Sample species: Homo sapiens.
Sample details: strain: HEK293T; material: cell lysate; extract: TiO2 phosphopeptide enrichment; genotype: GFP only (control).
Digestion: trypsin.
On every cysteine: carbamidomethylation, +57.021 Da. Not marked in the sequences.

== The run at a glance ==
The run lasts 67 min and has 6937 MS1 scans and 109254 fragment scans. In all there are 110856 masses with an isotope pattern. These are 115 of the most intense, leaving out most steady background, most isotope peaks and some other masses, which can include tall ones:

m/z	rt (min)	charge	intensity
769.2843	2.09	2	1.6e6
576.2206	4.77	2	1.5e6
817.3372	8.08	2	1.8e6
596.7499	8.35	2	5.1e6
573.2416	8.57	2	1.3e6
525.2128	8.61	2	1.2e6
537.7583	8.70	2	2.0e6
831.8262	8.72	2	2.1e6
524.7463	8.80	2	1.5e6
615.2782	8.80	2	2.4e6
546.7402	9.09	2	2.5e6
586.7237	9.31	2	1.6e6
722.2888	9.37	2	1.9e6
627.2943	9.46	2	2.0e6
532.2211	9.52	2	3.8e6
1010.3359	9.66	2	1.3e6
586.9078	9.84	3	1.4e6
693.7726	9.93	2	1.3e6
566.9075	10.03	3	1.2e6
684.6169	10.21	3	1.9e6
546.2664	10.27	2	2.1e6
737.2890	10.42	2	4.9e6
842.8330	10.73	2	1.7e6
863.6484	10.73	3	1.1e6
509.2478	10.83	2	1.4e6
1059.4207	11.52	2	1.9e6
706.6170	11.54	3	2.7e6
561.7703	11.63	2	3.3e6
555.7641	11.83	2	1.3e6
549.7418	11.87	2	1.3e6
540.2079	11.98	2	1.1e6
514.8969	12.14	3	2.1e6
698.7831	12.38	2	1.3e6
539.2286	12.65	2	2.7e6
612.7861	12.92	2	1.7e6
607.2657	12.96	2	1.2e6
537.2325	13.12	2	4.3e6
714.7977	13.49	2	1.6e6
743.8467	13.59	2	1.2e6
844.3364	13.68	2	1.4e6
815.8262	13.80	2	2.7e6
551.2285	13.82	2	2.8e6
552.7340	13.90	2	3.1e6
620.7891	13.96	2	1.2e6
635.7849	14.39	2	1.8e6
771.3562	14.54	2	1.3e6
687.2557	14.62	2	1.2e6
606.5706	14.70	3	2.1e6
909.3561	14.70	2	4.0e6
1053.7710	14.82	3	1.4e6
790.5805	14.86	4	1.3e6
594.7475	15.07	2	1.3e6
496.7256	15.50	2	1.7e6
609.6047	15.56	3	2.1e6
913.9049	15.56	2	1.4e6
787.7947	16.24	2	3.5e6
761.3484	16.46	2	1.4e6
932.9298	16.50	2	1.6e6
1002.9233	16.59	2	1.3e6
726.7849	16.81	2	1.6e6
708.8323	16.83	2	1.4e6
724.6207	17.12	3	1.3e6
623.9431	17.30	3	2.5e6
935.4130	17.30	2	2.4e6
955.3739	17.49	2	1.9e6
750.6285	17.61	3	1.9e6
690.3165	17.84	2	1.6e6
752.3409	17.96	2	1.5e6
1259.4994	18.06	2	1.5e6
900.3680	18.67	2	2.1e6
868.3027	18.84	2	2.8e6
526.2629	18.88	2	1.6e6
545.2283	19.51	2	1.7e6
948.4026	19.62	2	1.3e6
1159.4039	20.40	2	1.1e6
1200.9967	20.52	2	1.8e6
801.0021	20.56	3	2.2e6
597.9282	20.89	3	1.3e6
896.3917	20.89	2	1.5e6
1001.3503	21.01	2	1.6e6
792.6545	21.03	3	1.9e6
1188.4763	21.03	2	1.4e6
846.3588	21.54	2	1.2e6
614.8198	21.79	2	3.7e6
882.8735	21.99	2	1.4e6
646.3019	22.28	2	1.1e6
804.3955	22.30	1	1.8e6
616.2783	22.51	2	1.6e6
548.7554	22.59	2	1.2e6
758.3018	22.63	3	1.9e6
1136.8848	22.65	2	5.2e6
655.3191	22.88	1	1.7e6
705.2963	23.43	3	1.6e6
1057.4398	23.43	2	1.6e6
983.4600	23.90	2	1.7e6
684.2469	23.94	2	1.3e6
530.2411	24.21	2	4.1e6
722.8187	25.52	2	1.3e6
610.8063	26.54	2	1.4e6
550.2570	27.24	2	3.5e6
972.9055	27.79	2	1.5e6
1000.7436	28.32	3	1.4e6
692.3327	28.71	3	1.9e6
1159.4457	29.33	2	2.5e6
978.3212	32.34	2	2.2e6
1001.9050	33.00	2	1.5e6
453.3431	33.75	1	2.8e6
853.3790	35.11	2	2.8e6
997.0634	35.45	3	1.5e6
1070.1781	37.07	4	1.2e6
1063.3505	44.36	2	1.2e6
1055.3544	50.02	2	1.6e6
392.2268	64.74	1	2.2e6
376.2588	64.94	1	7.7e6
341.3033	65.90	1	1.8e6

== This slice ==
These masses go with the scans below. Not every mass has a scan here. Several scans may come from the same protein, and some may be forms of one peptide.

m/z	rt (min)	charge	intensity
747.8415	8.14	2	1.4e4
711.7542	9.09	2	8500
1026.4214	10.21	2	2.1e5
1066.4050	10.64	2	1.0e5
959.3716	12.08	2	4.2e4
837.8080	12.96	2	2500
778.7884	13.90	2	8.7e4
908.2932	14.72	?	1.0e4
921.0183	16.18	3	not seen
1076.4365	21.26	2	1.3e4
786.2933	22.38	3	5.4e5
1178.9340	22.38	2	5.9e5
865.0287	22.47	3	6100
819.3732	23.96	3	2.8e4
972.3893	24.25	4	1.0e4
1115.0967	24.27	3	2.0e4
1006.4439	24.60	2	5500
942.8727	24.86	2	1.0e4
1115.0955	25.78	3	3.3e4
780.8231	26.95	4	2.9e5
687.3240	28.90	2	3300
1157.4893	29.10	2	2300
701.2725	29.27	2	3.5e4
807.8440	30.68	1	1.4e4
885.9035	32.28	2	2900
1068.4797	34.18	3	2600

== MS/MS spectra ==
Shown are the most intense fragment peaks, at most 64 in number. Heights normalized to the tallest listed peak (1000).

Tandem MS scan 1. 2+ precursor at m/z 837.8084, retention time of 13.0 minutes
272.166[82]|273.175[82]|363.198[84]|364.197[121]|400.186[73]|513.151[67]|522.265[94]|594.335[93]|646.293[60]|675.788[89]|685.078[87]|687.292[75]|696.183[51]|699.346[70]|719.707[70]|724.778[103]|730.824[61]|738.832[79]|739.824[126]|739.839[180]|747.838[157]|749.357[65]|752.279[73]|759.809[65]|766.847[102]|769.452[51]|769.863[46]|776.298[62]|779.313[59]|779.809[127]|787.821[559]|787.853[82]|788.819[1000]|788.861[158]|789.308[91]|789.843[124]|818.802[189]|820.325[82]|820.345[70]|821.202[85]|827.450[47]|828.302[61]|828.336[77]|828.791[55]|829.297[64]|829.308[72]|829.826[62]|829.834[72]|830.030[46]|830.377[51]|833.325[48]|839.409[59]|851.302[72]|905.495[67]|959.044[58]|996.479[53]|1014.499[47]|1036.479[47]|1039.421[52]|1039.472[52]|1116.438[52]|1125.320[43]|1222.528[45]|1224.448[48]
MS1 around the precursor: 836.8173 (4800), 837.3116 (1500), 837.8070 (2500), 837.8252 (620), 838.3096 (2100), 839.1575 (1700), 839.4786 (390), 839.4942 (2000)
Labelled peaks: precursor-H3PO4++ at 788.819, y14-H3PO4++ at 724.778, y4 at 522.265, b7-H3PO4 at 687.292, precursor-NH3++ at 829.297, y6 at 776.298, precursor-H2O++ at 828.791, y7 at 833.325
Matches: {"KS(+79.97)PS(+79.97)PAGGGSS(+79.97)PYSR": "55%", "KS(+79.97)PS(+79.97)PAGGGS(+79.97)SPYSR": "10%"}
Positional isomers that this scan does not fully resolve.

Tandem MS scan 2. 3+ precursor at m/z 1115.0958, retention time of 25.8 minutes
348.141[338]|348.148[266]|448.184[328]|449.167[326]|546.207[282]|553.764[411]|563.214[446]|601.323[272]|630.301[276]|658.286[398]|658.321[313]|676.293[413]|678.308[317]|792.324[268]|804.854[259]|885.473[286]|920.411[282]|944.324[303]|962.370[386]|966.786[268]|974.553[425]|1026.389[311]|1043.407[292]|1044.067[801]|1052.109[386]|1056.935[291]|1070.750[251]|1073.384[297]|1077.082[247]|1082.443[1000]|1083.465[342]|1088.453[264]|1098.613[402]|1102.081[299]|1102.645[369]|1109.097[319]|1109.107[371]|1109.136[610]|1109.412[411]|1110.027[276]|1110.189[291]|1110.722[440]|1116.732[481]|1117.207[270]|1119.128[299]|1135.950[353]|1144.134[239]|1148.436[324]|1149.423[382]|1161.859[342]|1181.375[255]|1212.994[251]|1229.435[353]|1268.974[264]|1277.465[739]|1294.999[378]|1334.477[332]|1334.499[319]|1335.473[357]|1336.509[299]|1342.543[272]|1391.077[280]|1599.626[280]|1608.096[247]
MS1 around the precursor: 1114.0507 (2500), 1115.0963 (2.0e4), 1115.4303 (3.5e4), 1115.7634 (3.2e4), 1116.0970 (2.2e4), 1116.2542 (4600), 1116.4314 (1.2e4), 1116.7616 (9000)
Labelled peaks: precursor-H3PO4+++ at 1082.443, b6 at 563.214, b7 at 676.293, precursor-NH3+++ at 1109.412, b7-H2O at 658.286, b21++ at 1135.950, b5 at 448.184, internal TMTD at 449.167, y20++ at 1148.436, precursor-H2O+++ at 1109.097, y23++ at 1334.499, y18++ at 1026.389, y8 at 944.324, y9 at 1073.384, y28+++ at 1077.082
Matches: {"GGTMTDLDEQEDESMETTGKDEDENS(+79.97)TGNK": "45%", "GGTMTDLDEQEDESMETTGKDEDENST(+79.97)GNK": "15%"}
Positional isomers that this scan does not fully resolve.

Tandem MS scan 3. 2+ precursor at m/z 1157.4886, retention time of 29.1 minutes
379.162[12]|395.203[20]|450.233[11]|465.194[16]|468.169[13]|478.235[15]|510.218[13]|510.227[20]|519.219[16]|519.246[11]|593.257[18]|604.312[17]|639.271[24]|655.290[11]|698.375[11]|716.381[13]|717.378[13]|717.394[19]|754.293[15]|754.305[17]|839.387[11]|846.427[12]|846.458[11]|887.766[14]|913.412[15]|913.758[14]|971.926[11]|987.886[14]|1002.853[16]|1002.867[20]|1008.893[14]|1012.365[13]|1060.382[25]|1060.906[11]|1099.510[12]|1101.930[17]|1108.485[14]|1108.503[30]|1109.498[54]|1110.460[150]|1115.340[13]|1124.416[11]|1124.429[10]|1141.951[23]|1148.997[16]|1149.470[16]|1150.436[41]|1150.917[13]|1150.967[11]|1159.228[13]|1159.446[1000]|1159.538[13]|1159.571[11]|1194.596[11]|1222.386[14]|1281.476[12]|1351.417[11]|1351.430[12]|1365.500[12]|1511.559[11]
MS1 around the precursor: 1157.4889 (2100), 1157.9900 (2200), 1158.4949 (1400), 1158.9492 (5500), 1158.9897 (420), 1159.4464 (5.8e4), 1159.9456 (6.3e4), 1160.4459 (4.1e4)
Labelled peaks: precursor-H3PO4++ at 1108.503, precursor-NH3++ at 1148.997, y8 at 913.412, b7 at 716.381, y11 at 1281.476, y12-NH3 at 1365.500, b7-H2O at 698.375
Matches: {"VSITSEVESTSNS(+79.97)PSSSS(+79.97)LQK": "10%", "VSITSEVESTSNS(+79.97)PSSS(+79.97)SLQK": "10%", "VSITSEVESTSNS(+79.97)PSS(+79.97)SSLQK": "10%", "VSITSEVESTSNS(+79.97)PS(+79.97)SSSLQK": "5%"}
Positional isomers that this scan does not fully resolve.

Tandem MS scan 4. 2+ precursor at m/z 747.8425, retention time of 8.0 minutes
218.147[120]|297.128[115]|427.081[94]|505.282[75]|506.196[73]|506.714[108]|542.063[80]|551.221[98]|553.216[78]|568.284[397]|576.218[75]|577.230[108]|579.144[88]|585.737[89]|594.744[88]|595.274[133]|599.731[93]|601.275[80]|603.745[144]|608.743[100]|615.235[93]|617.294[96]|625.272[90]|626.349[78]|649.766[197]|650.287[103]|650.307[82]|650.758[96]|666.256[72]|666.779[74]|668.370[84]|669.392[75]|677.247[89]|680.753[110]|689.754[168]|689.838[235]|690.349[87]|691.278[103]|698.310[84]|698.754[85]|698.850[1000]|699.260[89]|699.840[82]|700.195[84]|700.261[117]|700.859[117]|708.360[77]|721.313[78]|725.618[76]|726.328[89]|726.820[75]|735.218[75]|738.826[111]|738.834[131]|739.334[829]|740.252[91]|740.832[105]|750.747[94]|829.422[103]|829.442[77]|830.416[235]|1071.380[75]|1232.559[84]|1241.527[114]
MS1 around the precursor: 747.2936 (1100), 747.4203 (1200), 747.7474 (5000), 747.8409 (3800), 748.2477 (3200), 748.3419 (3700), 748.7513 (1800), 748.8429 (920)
Labelled peaks: precursor-H3PO4++ at 698.850, precursor-NH3++ at 739.334, b6-H3PO4 at 568.284, b11++ at 603.745, precursor-H2O++ at 738.834, y2 at 218.147, y12 at 1241.527, y8 at 829.422, b11-H2O++ at 594.744, b10++ at 553.216, b6 at 666.256
Matches: {"RPSASS(+79.97)PNNNTAAK": "60%", "RPSAS(+79.97)SPNNNTAAK": "20%", "RPS(+79.97)ASSPNNNTAAK": "10%"}
Positional isomers that this scan does not fully resolve.

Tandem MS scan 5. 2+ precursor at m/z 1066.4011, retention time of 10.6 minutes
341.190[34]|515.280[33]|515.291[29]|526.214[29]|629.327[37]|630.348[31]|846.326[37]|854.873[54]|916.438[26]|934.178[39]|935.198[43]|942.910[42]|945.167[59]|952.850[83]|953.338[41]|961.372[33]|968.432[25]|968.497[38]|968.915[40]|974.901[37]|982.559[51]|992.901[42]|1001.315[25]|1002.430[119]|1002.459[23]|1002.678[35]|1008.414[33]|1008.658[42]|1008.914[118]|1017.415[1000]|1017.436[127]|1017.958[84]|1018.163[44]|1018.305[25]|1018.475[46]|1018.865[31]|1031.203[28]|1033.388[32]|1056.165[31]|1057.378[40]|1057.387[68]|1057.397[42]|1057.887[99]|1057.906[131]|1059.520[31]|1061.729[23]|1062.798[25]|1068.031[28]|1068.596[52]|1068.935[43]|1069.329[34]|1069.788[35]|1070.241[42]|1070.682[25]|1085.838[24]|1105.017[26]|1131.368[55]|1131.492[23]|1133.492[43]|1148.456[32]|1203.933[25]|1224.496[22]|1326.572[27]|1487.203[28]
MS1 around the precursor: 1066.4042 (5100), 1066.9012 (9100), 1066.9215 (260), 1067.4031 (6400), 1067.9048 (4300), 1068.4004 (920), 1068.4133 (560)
Labelled peaks: precursor-H3PO4++ at 1017.415, b9 at 1002.430, precursor-NH3++ at 1057.887, precursor-H2O++ at 1057.397, b6 at 629.327, y7-H3PO4 at 846.326, y3-H3PO4 at 341.190, b5 at 515.280, y8 at 1001.315, b10 at 1131.492
Matches: {"IDASKNEEDEGHS(+79.97)NSS(+79.97)PR": "45%", "IDASKNEEDEGHSNS(+79.97)S(+79.97)PR": "40%"}
Positional isomers that this scan does not fully resolve.

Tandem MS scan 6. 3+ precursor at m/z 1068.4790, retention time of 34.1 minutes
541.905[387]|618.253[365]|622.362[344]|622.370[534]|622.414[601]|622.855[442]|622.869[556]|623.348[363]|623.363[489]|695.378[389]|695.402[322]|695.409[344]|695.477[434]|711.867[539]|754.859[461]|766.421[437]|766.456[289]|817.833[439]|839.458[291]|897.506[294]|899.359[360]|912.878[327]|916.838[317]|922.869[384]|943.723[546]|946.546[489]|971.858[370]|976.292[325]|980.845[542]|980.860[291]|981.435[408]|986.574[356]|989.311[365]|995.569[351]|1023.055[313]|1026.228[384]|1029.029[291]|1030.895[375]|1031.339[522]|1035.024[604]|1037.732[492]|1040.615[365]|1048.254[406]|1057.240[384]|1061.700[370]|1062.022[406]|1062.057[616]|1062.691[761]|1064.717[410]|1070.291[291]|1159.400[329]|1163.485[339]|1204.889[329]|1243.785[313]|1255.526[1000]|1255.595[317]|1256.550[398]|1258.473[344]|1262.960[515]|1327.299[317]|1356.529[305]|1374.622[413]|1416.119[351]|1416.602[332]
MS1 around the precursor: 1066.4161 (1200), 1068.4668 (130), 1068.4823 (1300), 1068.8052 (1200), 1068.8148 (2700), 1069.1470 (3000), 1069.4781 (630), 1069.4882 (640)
Labelled peaks: y8 at 766.421, y7 at 695.378, b18-H2O++ at 971.858, b28++ at 1416.119, y13++ at 622.362, b18++ at 980.860
Matches: {"AEPAS(+79.97)PDS(+79.97)PKGSSETETEPPVALAPGPAPTR": "15%", "AEPASPDS(+79.97)PKGSS(+79.97)ETETEPPVALAPGPAPTR": "10%", "AEPASPDS(+79.97)PKGS(+79.97)SETETEPPVALAPGPAPTR": "5%", "AEPASPDS(+79.97)PKGSSETET(+79.97)EPPVALAPGPAPTR": "5%"}
Positional isomers that this scan does not fully resolve.

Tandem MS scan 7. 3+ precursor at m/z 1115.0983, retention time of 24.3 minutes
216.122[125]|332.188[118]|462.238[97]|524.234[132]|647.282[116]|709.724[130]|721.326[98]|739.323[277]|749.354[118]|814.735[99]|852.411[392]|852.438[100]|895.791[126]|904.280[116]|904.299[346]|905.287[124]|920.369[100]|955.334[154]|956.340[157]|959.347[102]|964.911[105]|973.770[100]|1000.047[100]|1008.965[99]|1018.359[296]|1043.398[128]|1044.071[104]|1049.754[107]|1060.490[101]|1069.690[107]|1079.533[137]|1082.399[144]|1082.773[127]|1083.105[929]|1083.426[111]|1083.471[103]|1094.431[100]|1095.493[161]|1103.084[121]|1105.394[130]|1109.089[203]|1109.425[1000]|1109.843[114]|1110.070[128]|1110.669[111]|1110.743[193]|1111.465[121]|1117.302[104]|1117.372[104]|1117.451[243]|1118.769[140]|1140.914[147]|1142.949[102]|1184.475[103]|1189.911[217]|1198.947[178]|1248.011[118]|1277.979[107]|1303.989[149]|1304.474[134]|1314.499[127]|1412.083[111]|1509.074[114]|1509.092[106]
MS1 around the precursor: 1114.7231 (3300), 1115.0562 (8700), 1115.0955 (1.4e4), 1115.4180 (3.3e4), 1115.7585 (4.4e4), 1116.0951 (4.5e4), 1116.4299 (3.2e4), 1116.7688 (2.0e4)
Labelled peaks: precursor-NH3+++ at 1109.425, y14-H3PO4++ at 739.323, precursor-H2O+++ at 1109.089, y27+++ at 1043.398, y7 at 749.354, y12++ at 647.282, b9 at 920.369
Matches: {"GGTMTDLDEQEDESMET(+79.97)TGKDEDENSTGNK": "25%", "GGTMTDLDEQEDESMETT(+79.97)GKDEDENSTGNK": "25%"}
Positional isomers that this scan does not fully resolve.

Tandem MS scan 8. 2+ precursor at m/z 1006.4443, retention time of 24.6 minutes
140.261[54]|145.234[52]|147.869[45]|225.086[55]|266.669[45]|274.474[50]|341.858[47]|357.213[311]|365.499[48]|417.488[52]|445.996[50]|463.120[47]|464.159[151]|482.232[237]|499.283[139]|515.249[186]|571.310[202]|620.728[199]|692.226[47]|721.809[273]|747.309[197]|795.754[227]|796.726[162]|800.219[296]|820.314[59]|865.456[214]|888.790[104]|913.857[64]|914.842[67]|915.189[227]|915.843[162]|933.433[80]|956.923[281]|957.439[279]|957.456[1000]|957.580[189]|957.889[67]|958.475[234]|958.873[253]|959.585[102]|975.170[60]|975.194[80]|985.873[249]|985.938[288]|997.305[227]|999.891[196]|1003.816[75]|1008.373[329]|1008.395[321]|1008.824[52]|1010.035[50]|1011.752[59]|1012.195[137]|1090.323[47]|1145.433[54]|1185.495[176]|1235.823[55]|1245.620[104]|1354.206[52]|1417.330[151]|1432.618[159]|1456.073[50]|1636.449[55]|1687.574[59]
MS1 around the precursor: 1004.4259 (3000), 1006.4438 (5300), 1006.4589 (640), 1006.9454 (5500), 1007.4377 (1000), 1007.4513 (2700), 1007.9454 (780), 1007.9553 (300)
Labelled peaks: precursor-H3PO4++ at 957.456, b3 at 357.213, b5 at 571.310, y5 at 499.283
Matches: {"KVEVDGSLS(+79.97)DS(+79.97)HVSPPAK": "25%", "KVEVDGS(+79.97)LSDS(+79.97)HVSPPAK": "15%", "KVEVDGS(+79.97)LS(+79.97)DSHVSPPAK": "10%"}
Positional isomers that this scan does not fully resolve.

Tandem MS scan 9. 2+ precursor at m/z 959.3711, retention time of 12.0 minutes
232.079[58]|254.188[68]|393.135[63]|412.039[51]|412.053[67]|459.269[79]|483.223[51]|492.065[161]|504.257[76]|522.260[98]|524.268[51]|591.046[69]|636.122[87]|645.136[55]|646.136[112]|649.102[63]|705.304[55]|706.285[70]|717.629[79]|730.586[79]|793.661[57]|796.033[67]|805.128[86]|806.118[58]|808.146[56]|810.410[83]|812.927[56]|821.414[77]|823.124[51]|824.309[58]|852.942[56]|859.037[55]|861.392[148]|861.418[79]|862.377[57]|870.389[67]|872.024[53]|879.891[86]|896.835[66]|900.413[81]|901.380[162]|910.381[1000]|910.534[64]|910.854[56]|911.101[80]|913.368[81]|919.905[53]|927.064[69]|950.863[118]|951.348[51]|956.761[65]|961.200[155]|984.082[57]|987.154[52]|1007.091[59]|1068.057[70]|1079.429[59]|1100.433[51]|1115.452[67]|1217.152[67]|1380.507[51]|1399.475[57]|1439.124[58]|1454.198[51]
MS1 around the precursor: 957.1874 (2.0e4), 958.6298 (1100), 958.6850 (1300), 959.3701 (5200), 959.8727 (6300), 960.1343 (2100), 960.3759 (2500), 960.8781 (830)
Labelled peaks: precursor-H3PO4++ at 910.381, precursor-NH3++ at 950.863, y4 at 522.260, y4-H2O at 504.257, y11 at 1115.452, b6-H3PO4 at 705.304
Matches: {"S(+79.97)RKSPS(+79.97)PAGGGSS(+79.97)PYSR": "15%", "SRKS(+79.97)PS(+79.97)PAGGGSS(+79.97)PYSR": "10%", "S(+79.97)RKS(+79.97)PSPAGGGSS(+79.97)PYSR": "10%"}
Positional isomers that this scan does not fully resolve.

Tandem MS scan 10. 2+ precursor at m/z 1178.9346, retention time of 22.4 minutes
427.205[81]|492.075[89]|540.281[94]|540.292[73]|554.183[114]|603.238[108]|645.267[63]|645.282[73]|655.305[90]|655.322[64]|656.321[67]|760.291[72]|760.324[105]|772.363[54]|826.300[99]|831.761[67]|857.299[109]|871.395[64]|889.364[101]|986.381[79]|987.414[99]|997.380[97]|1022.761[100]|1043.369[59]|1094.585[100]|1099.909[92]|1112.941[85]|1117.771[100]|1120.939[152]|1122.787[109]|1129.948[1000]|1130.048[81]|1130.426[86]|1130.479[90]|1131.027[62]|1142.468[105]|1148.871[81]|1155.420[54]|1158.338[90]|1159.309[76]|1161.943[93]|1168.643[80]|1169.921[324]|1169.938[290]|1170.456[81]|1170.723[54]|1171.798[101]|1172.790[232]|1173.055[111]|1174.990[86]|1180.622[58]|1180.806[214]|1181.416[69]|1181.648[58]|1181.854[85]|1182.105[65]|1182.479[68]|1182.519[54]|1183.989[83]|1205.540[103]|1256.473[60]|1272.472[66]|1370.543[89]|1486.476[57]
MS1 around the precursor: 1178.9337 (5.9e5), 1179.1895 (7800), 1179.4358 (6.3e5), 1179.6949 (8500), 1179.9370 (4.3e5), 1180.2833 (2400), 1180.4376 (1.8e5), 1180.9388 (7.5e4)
Labelled peaks: precursor-H3PO4++ at 1129.948, precursor-H2O++ at 1169.921, y18++ at 1099.909, y12-H3PO4 at 1370.543, y3 at 427.205, y10-H3PO4 at 1170.456, y4 at 540.292, b7 at 760.291, y5 at 655.322, y7 at 871.395, b6 at 645.267, y17++ at 1043.369, b13 at 1486.476
Matches: {"GTLDEEDEEADS(+79.97)DTDDIDHR": "98%"}

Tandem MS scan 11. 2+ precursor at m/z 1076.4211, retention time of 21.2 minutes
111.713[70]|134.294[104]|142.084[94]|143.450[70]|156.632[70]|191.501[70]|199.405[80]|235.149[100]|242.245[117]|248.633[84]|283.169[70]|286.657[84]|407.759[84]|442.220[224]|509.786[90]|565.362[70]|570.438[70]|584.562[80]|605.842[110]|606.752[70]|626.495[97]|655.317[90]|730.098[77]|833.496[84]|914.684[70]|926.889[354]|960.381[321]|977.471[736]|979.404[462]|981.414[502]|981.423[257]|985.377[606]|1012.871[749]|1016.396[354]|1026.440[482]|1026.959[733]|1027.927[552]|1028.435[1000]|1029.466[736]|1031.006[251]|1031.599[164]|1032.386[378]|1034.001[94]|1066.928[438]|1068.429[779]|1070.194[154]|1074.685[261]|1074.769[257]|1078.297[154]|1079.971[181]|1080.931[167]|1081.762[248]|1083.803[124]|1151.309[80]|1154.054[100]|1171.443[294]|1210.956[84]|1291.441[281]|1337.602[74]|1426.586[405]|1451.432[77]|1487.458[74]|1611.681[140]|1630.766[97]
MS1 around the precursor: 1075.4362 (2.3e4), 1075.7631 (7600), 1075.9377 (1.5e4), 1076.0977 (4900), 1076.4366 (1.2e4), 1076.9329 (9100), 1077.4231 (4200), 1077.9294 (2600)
Labelled peaks: none made
Matches: no peptide assigned

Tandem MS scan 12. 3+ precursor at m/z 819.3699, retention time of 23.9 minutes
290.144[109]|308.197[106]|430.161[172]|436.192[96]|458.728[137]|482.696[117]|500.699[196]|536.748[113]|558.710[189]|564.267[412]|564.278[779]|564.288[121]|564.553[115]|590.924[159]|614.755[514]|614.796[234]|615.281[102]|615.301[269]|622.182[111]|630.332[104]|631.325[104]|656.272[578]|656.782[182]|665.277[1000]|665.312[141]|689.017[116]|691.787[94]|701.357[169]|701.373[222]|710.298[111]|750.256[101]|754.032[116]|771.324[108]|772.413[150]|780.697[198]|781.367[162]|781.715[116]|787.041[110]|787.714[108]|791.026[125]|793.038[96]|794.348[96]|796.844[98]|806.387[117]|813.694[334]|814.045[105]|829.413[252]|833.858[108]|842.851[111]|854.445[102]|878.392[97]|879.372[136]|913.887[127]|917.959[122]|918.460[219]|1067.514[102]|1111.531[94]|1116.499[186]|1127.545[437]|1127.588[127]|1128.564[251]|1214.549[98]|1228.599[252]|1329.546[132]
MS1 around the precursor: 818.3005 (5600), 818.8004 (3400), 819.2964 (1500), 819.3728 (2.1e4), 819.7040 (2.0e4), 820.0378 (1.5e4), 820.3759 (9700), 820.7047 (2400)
Labelled peaks: b12++ at 665.277, y13++ at 564.278, b12-H2O++ at 656.272, b11++ at 614.755, y13 at 1127.545, precursor-NH3+++ at 813.694, y14++ M+1 at 615.301, y14 at 1228.599, y10 at 829.413, y14++ at 614.796, y20++ M+1 at 918.460, b9++ at 500.699, y23++ at 1116.499, y8 at 701.357, y11++ at 458.728, b12 at 1329.546, b18++ at 913.887, y20++ at 917.959, b5 at 622.182, b16++ at 842.851, b16-H2O++ at 833.858, y23-H3PO4++ at 1067.514, b7 at 750.256
Matches: {"SHT(+79.97)SEGAHLDITPNSGAAGNSAGPK": "45%", "SHTS(+79.97)EGAHLDITPNSGAAGNSAGPK": "35%", "S(+79.97)HTSEGAHLDITPNSGAAGNSAGPK": "10%"}
Positional isomers that this scan does not fully resolve.

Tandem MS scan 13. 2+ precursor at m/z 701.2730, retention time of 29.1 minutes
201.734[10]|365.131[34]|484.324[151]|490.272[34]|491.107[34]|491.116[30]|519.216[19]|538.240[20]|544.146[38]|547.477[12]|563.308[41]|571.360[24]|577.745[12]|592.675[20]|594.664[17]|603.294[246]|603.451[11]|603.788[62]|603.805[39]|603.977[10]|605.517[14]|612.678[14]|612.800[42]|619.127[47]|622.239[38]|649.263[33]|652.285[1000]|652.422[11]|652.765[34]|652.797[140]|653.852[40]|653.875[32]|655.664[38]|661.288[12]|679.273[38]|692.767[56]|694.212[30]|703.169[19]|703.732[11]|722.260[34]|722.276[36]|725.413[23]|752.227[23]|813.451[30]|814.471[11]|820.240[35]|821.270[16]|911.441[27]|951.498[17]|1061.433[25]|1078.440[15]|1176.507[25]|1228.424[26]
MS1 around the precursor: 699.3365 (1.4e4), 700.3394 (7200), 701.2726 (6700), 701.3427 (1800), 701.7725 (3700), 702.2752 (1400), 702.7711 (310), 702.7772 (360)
Labelled peaks: precursor-H3PO4++ at 652.285, y4 at 484.324, precursor-NH3++ at 692.767, b6-H3PO4 at 820.240, b3 at 491.107, y7-H3PO4 at 813.451, y7 at 911.441, y8 at 1078.440
Matches: {"S(+79.97)RS(+79.97)PYS(+79.97)PVLR": "40%", "S(+79.97)RS(+79.97)PY(+79.97)SPVLR": "5%"}
Positional isomers that this scan does not fully resolve.

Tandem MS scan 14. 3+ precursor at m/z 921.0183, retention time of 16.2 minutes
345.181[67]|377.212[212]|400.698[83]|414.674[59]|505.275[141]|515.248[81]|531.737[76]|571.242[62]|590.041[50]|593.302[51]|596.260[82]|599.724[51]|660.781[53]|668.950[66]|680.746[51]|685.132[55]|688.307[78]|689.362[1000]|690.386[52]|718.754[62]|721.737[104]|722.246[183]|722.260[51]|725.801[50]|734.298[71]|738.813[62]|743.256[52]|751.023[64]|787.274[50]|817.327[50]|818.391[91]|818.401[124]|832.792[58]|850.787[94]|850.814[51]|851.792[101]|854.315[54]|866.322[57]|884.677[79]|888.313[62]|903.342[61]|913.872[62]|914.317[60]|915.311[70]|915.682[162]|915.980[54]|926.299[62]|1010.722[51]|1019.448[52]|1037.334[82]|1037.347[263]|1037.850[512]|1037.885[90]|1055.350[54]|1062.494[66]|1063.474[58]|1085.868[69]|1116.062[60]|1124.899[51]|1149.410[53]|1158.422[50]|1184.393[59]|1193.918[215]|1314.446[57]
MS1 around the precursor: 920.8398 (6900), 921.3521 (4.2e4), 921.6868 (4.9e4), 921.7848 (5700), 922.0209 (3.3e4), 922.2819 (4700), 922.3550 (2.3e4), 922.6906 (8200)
Labelled peaks: none made
Matches: no reliable match

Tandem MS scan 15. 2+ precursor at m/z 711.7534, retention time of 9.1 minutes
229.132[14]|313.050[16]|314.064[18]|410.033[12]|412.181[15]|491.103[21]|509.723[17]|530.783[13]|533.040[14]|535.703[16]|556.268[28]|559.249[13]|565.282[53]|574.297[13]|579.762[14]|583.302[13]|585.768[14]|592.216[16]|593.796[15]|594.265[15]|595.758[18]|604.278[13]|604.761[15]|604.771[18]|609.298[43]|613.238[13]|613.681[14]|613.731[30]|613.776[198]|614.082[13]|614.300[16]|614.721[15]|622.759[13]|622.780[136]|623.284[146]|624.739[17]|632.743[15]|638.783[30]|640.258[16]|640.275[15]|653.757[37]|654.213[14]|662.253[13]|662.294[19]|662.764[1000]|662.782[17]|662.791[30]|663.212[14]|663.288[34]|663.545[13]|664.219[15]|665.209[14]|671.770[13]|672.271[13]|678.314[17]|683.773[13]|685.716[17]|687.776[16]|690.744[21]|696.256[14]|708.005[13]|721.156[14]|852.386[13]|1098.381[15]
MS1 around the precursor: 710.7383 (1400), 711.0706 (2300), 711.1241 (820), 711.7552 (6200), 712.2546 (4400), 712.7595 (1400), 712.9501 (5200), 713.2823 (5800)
Labelled peaks: precursor-H3PO4++ at 662.764, y5 at 609.298, b3 at 491.103, y6-H3PO4 at 678.314
Matches: {"S(+79.97)RS(+79.97)RS(+79.97)PYSSR": "40%"}

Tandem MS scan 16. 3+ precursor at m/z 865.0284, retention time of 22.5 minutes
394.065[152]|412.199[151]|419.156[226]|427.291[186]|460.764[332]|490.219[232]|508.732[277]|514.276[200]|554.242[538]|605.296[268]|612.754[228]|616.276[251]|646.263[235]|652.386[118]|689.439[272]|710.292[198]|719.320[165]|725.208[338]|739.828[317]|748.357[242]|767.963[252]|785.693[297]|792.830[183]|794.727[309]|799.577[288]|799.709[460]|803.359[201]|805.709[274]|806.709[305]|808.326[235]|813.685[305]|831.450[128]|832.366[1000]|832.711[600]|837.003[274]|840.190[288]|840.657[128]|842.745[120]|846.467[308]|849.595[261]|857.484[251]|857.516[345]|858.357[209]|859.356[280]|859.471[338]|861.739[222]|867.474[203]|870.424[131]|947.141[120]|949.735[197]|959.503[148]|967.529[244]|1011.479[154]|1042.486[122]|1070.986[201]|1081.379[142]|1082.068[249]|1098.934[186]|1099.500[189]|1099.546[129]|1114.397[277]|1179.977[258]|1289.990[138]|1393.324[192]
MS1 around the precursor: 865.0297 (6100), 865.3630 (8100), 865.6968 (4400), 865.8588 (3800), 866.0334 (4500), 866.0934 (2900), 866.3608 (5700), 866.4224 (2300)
Labelled peaks: precursor-H3PO4+++ at 832.366, y9++ at 554.242, precursor-NH3+++ at 859.356, y11-H3PO4++ at 646.263, b14++ at 808.326, b8 at 867.474, y6 at 719.320, b6 at 652.386
Matches: {"AVRPEVNTVAS(+79.97)S(+79.97)DEVCDGDREK": "85%"}

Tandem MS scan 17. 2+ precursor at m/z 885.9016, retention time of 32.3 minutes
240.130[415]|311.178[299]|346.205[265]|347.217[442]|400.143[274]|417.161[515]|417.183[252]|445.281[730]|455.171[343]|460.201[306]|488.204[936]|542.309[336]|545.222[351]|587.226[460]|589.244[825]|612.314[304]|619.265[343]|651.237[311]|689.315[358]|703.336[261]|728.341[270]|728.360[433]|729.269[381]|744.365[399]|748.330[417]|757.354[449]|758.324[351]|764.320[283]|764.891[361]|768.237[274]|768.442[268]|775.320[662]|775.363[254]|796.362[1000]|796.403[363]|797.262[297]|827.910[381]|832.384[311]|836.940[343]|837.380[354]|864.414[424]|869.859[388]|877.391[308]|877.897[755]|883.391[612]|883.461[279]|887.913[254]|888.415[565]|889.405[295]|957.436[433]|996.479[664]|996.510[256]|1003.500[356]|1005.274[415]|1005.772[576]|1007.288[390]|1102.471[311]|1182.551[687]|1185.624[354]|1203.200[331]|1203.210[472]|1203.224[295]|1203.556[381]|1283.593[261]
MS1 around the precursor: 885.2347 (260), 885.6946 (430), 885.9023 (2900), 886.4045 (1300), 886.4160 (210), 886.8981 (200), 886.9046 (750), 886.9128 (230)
Labelled peaks: y7 at 796.362, b5 at 488.204, b6 at 589.244, y4 at 445.281, y10 at 1182.551, y9 at 996.479, b7 at 775.320, y8 at 883.391, b8 at 888.415, b4 at 417.161, b9-H2O at 957.436, y11-H3PO4 at 1185.624, precursor-NH3++ at 877.391, a5 at 460.201, y13++ at 728.341, y3 at 346.205, y11 at 1283.593
Matches: {"GEETATWISS(+79.97)PSVAQK": "70%", "GEETATWISSPS(+79.97)VAQK": "30%"}
Positional isomers that this scan does not fully resolve.

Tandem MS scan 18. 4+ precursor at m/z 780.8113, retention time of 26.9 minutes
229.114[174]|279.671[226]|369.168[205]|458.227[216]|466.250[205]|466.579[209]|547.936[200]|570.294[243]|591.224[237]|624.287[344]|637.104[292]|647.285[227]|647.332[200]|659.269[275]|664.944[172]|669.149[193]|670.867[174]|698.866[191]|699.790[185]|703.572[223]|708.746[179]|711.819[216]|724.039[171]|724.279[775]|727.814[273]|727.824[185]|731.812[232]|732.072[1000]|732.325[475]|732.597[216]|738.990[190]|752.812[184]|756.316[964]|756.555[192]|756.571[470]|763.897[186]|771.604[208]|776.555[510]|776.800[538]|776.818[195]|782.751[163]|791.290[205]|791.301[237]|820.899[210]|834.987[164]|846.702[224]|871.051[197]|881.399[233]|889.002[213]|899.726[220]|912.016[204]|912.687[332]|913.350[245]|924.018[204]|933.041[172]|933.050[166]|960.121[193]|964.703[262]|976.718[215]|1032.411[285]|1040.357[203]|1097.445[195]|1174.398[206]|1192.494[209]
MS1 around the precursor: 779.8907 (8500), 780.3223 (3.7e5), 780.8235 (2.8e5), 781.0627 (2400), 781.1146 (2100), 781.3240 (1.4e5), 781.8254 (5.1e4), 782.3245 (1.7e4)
Labelled peaks: none made
Matches: unknown

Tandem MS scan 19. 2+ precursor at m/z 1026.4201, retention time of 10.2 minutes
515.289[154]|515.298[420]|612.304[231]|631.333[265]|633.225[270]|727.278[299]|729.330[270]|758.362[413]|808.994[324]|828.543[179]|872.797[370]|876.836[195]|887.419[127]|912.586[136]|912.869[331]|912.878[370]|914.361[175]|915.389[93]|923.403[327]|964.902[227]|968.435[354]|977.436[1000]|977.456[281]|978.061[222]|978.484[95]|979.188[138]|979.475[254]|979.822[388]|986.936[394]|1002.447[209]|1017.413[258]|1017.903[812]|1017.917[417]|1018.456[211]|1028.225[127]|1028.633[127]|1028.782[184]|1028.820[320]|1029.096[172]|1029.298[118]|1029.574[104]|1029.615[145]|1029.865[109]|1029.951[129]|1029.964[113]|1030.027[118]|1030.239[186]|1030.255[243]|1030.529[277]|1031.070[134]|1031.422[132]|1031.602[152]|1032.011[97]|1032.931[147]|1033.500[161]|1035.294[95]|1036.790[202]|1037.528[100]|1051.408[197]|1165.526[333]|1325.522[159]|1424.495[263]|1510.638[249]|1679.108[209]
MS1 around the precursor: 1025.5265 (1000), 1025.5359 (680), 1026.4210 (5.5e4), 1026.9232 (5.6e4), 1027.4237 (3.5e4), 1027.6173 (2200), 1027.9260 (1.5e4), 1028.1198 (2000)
Labelled peaks: precursor-H3PO4++ at 977.436, precursor-NH3++ at 1017.903, precursor-H2O++ M+1 at 1017.917, b7 at 758.362, y6 at 727.278, precursor-H2O++ at 1017.413, b6-NH3 at 612.304, b9 at 1002.447, y15++ at 876.836, y12-H3PO4 at 1325.522, b5 at 515.289, b8 at 887.419
Matches: {"IDASKNEEDEGHSNSS(+79.97)PR": "60%", "IDASKNEEDEGHS(+79.97)NSSPR": "15%", "IDASKNEEDEGHSNS(+79.97)SPR": "15%"}
Positional isomers that this scan does not fully resolve.

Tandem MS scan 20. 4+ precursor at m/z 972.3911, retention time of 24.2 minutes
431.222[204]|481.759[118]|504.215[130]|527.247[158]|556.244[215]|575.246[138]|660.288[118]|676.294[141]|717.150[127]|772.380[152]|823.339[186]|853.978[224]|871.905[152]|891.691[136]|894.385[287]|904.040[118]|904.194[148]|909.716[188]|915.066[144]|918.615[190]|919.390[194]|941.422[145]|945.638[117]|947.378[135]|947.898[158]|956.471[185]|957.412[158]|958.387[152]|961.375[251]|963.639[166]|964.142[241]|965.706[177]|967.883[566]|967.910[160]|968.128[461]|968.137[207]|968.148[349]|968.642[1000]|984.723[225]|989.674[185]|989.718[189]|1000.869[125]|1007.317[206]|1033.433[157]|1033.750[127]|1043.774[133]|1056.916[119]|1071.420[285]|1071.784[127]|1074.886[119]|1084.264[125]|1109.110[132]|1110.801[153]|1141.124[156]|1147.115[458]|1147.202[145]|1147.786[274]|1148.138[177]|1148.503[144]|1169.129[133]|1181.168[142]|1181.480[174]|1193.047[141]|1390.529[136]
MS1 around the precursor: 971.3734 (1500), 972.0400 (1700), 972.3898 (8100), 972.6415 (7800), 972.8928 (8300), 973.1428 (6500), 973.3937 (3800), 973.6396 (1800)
Labelled peaks: precursor-H2O++++ at 967.883, precursor-NH3++++ at 968.128, y30+++ at 1147.115, precursor-H2O++++ M+1 at 968.137, y8++ at 431.222, y32++++ at 918.615, y26+++ at 989.718, precursor-H3PO4++++ at 947.898, b7 at 676.294, y24+++ at 904.040
Matches: {"GGTMTDLDEQEDES(+79.97)METTGKDEDENSTGNKGEQTK": "15%", "GGTMTDLDEQEDESMETTGKDEDENS(+79.97)TGNKGEQTK": "15%", "GGTMTDLDEQEDESMETTGKDEDENSTGNKGEQT(+79.97)K": "10%", "GGTMTDLDEQEDESMETTGKDEDENST(+79.97)GNKGEQTK": "10%"}
Positional isomers that this scan does not fully resolve.

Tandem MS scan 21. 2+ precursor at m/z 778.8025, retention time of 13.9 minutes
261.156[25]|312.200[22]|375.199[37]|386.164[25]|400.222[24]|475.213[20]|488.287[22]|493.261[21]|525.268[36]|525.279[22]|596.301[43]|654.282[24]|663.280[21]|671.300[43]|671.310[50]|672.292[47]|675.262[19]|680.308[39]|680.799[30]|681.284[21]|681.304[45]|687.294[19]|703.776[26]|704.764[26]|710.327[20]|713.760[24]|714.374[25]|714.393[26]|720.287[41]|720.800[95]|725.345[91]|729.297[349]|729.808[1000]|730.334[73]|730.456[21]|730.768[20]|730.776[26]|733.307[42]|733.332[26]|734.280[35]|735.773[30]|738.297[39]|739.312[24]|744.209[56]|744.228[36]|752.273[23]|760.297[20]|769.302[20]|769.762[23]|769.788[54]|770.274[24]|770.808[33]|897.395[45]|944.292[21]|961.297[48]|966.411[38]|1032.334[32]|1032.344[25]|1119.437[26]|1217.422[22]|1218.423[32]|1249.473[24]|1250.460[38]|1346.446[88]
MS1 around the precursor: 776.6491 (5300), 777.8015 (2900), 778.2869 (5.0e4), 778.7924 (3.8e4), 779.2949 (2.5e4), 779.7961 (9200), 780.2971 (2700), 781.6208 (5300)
Labelled peaks: precursor-H3PO4++ at 729.808, b7 at 725.345, y12 at 1346.446, precursor-H2O++ at 769.788, y8 at 961.297, b9 at 897.395, b6 at 596.301, b10-H3PO4 at 966.411, b12 at 1250.460, b5 at 525.268, y7-H3PO4 at 734.280, y11 M+1 at 1218.423, y9 at 1032.334, y11-H3PO4 at 1119.437, y11 at 1217.422, y13-H3PO4++ at 681.284
Matches: {"PLEGQAEGDS(+79.97)GECK": "99%"}

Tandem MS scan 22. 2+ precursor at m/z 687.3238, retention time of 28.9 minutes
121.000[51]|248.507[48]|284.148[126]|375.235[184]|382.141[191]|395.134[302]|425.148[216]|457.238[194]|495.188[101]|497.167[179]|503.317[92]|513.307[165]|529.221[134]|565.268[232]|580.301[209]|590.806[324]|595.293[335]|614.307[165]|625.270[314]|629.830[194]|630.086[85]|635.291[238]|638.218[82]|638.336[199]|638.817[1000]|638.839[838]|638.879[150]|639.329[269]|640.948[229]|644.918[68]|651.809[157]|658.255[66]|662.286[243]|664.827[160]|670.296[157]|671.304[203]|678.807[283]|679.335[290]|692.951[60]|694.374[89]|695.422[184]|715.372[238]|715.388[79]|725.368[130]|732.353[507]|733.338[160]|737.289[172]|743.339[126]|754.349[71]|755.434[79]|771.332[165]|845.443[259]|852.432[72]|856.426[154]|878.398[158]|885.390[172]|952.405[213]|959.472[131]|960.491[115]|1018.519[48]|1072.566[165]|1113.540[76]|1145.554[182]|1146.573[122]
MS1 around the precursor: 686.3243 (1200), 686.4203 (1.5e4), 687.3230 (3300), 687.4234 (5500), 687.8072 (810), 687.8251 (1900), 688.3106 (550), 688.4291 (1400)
Labelled peaks: y6 at 732.353, b5-NH3 at 625.270, precursor-NH3++ at 678.807, y7 at 845.443, y9 at 1145.554, b6 at 771.332, b4 at 529.221, y8 at 959.472
Matches: {"NNWNIEDNNIK": "99%"}

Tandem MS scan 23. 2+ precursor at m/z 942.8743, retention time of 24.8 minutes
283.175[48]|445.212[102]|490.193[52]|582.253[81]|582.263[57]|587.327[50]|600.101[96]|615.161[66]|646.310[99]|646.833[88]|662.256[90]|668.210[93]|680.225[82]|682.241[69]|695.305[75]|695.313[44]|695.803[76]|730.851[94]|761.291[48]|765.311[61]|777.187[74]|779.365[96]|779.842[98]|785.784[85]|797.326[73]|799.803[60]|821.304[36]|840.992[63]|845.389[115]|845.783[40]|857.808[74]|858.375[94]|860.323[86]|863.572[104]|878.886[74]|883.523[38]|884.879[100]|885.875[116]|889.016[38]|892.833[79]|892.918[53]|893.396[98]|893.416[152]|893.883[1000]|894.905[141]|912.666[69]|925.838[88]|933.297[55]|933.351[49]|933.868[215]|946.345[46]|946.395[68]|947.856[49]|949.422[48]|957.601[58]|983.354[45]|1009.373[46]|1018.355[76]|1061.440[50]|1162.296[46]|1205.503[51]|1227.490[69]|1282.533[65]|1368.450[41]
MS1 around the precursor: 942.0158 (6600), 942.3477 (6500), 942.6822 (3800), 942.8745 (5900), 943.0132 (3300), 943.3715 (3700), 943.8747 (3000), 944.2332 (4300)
Labelled peaks: precursor-H3PO4++ at 893.883, precursor-H2O++ at 933.868, internal PSPY at 445.212, y11-H3PO4++ at 646.310, y13-H3PO4++ at 779.365, y6 at 858.375, b7 at 680.225, b7-H3PO4 at 582.253, y11++ M+1 at 695.803, y11++ at 695.305, y9 at 1205.503, b10-H2O at 1009.373, b13 at 1368.450
Matches: {"GGDVS(+79.97)PSPYSSSS(+79.97)WRR": "25%", "GGDVS(+79.97)PSPYSSS(+79.97)SWRR": "25%", "GGDVS(+79.97)PSPYSS(+79.97)SSWRR": "15%", "GGDVS(+79.97)PSPYS(+79.97)SSSWRR": "15%"}
Positional isomers that this scan does not fully resolve.

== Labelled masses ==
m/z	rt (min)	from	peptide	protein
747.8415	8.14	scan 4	RPSASS(+79.97)PNNNTAAK (site uncertain)	PHF2
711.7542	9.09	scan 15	S(+79.97)RS(+79.97)RS(+79.97)PYSSR (only a guess)	CDK13, if the peptide is right
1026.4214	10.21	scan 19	IDASKNEEDEGHSNSS(+79.97)PR (site uncertain)	HNRNPD
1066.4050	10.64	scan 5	IDASKNEEDEGHS(+79.97)NSS(+79.97)PR (site uncertain)	HNRNPD
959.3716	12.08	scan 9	S(+79.97)RKSPS(+79.97)PAGGGSS(+79.97)PYSR (only a guess)	CDK13, if the peptide is right
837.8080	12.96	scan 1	KS(+79.97)PS(+79.97)PAGGGSS(+79.97)PYSR (uncertain)	CDK13, if the peptide is right
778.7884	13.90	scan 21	PLEGQAEGDS(+79.97)GECK	NUP50
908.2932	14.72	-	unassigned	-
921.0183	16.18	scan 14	unassigned	-
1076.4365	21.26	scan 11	unassigned	-
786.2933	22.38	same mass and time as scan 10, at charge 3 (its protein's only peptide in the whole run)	GTLDEEDEEADS(+79.97)DTDDIDHR	GPN1 (rests on one peptide)
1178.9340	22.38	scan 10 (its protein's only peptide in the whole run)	GTLDEEDEEADS(+79.97)DTDDIDHR	GPN1 (rests on one peptide)
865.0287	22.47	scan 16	AVRPEVNTVAS(+79.97)S(+79.97)DEVCDGDREK	PHF2
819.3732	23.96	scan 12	SHT(+79.97)SEGAHLDITPNSGAAGNSAGPK (site uncertain)	NDRG1
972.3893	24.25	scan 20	GGTMTDLDEQEDES(+79.97)METTGKDEDENSTGNKGEQTK (only a guess)	SMARCC2, if the peptide is right
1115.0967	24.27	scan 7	GGTMTDLDEQEDESMET(+79.97)TGKDEDENSTGNK (only a guess)	SMARCC2, if the peptide is right
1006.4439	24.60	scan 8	KVEVDGSLS(+79.97)DS(+79.97)HVSPPAK (only a guess)	ATAD2B, if the peptide is right
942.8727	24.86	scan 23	GGDVS(+79.97)PSPYSSSS(+79.97)WRR (site uncertain)	CDK13
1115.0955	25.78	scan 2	GGTMTDLDEQEDESMETTGKDEDENS(+79.97)TGNK (only a guess)	SMARCC2, if the peptide is right
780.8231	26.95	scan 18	unassigned	-
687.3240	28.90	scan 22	NNWNIEDNNIK	ATP7A
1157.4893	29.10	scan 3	VSITSEVESTSNS(+79.97)PSSSS(+79.97)LQK (only a guess)	ATP7A, if the peptide is right
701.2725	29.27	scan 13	S(+79.97)RS(+79.97)PYS(+79.97)PVLR (only a guess)	CDK13, if the peptide is right
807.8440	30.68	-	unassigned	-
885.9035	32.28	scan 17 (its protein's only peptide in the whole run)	GEETATWISS(+79.97)PSVAQK (site uncertain)	PDE10A (rests on one peptide)
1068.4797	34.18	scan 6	AEPAS(+79.97)PDS(+79.97)PKGSSETETEPPVALAPGPAPTR (only a guess)	ESRRA, if the peptide is right

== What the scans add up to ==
- Scans 4 and 16: 2 peptides of Lysine-specific demethylase PHF2 (PHF2, O75151). These scans cover residues 448-469 and 1054-1067 of its 1096 residues.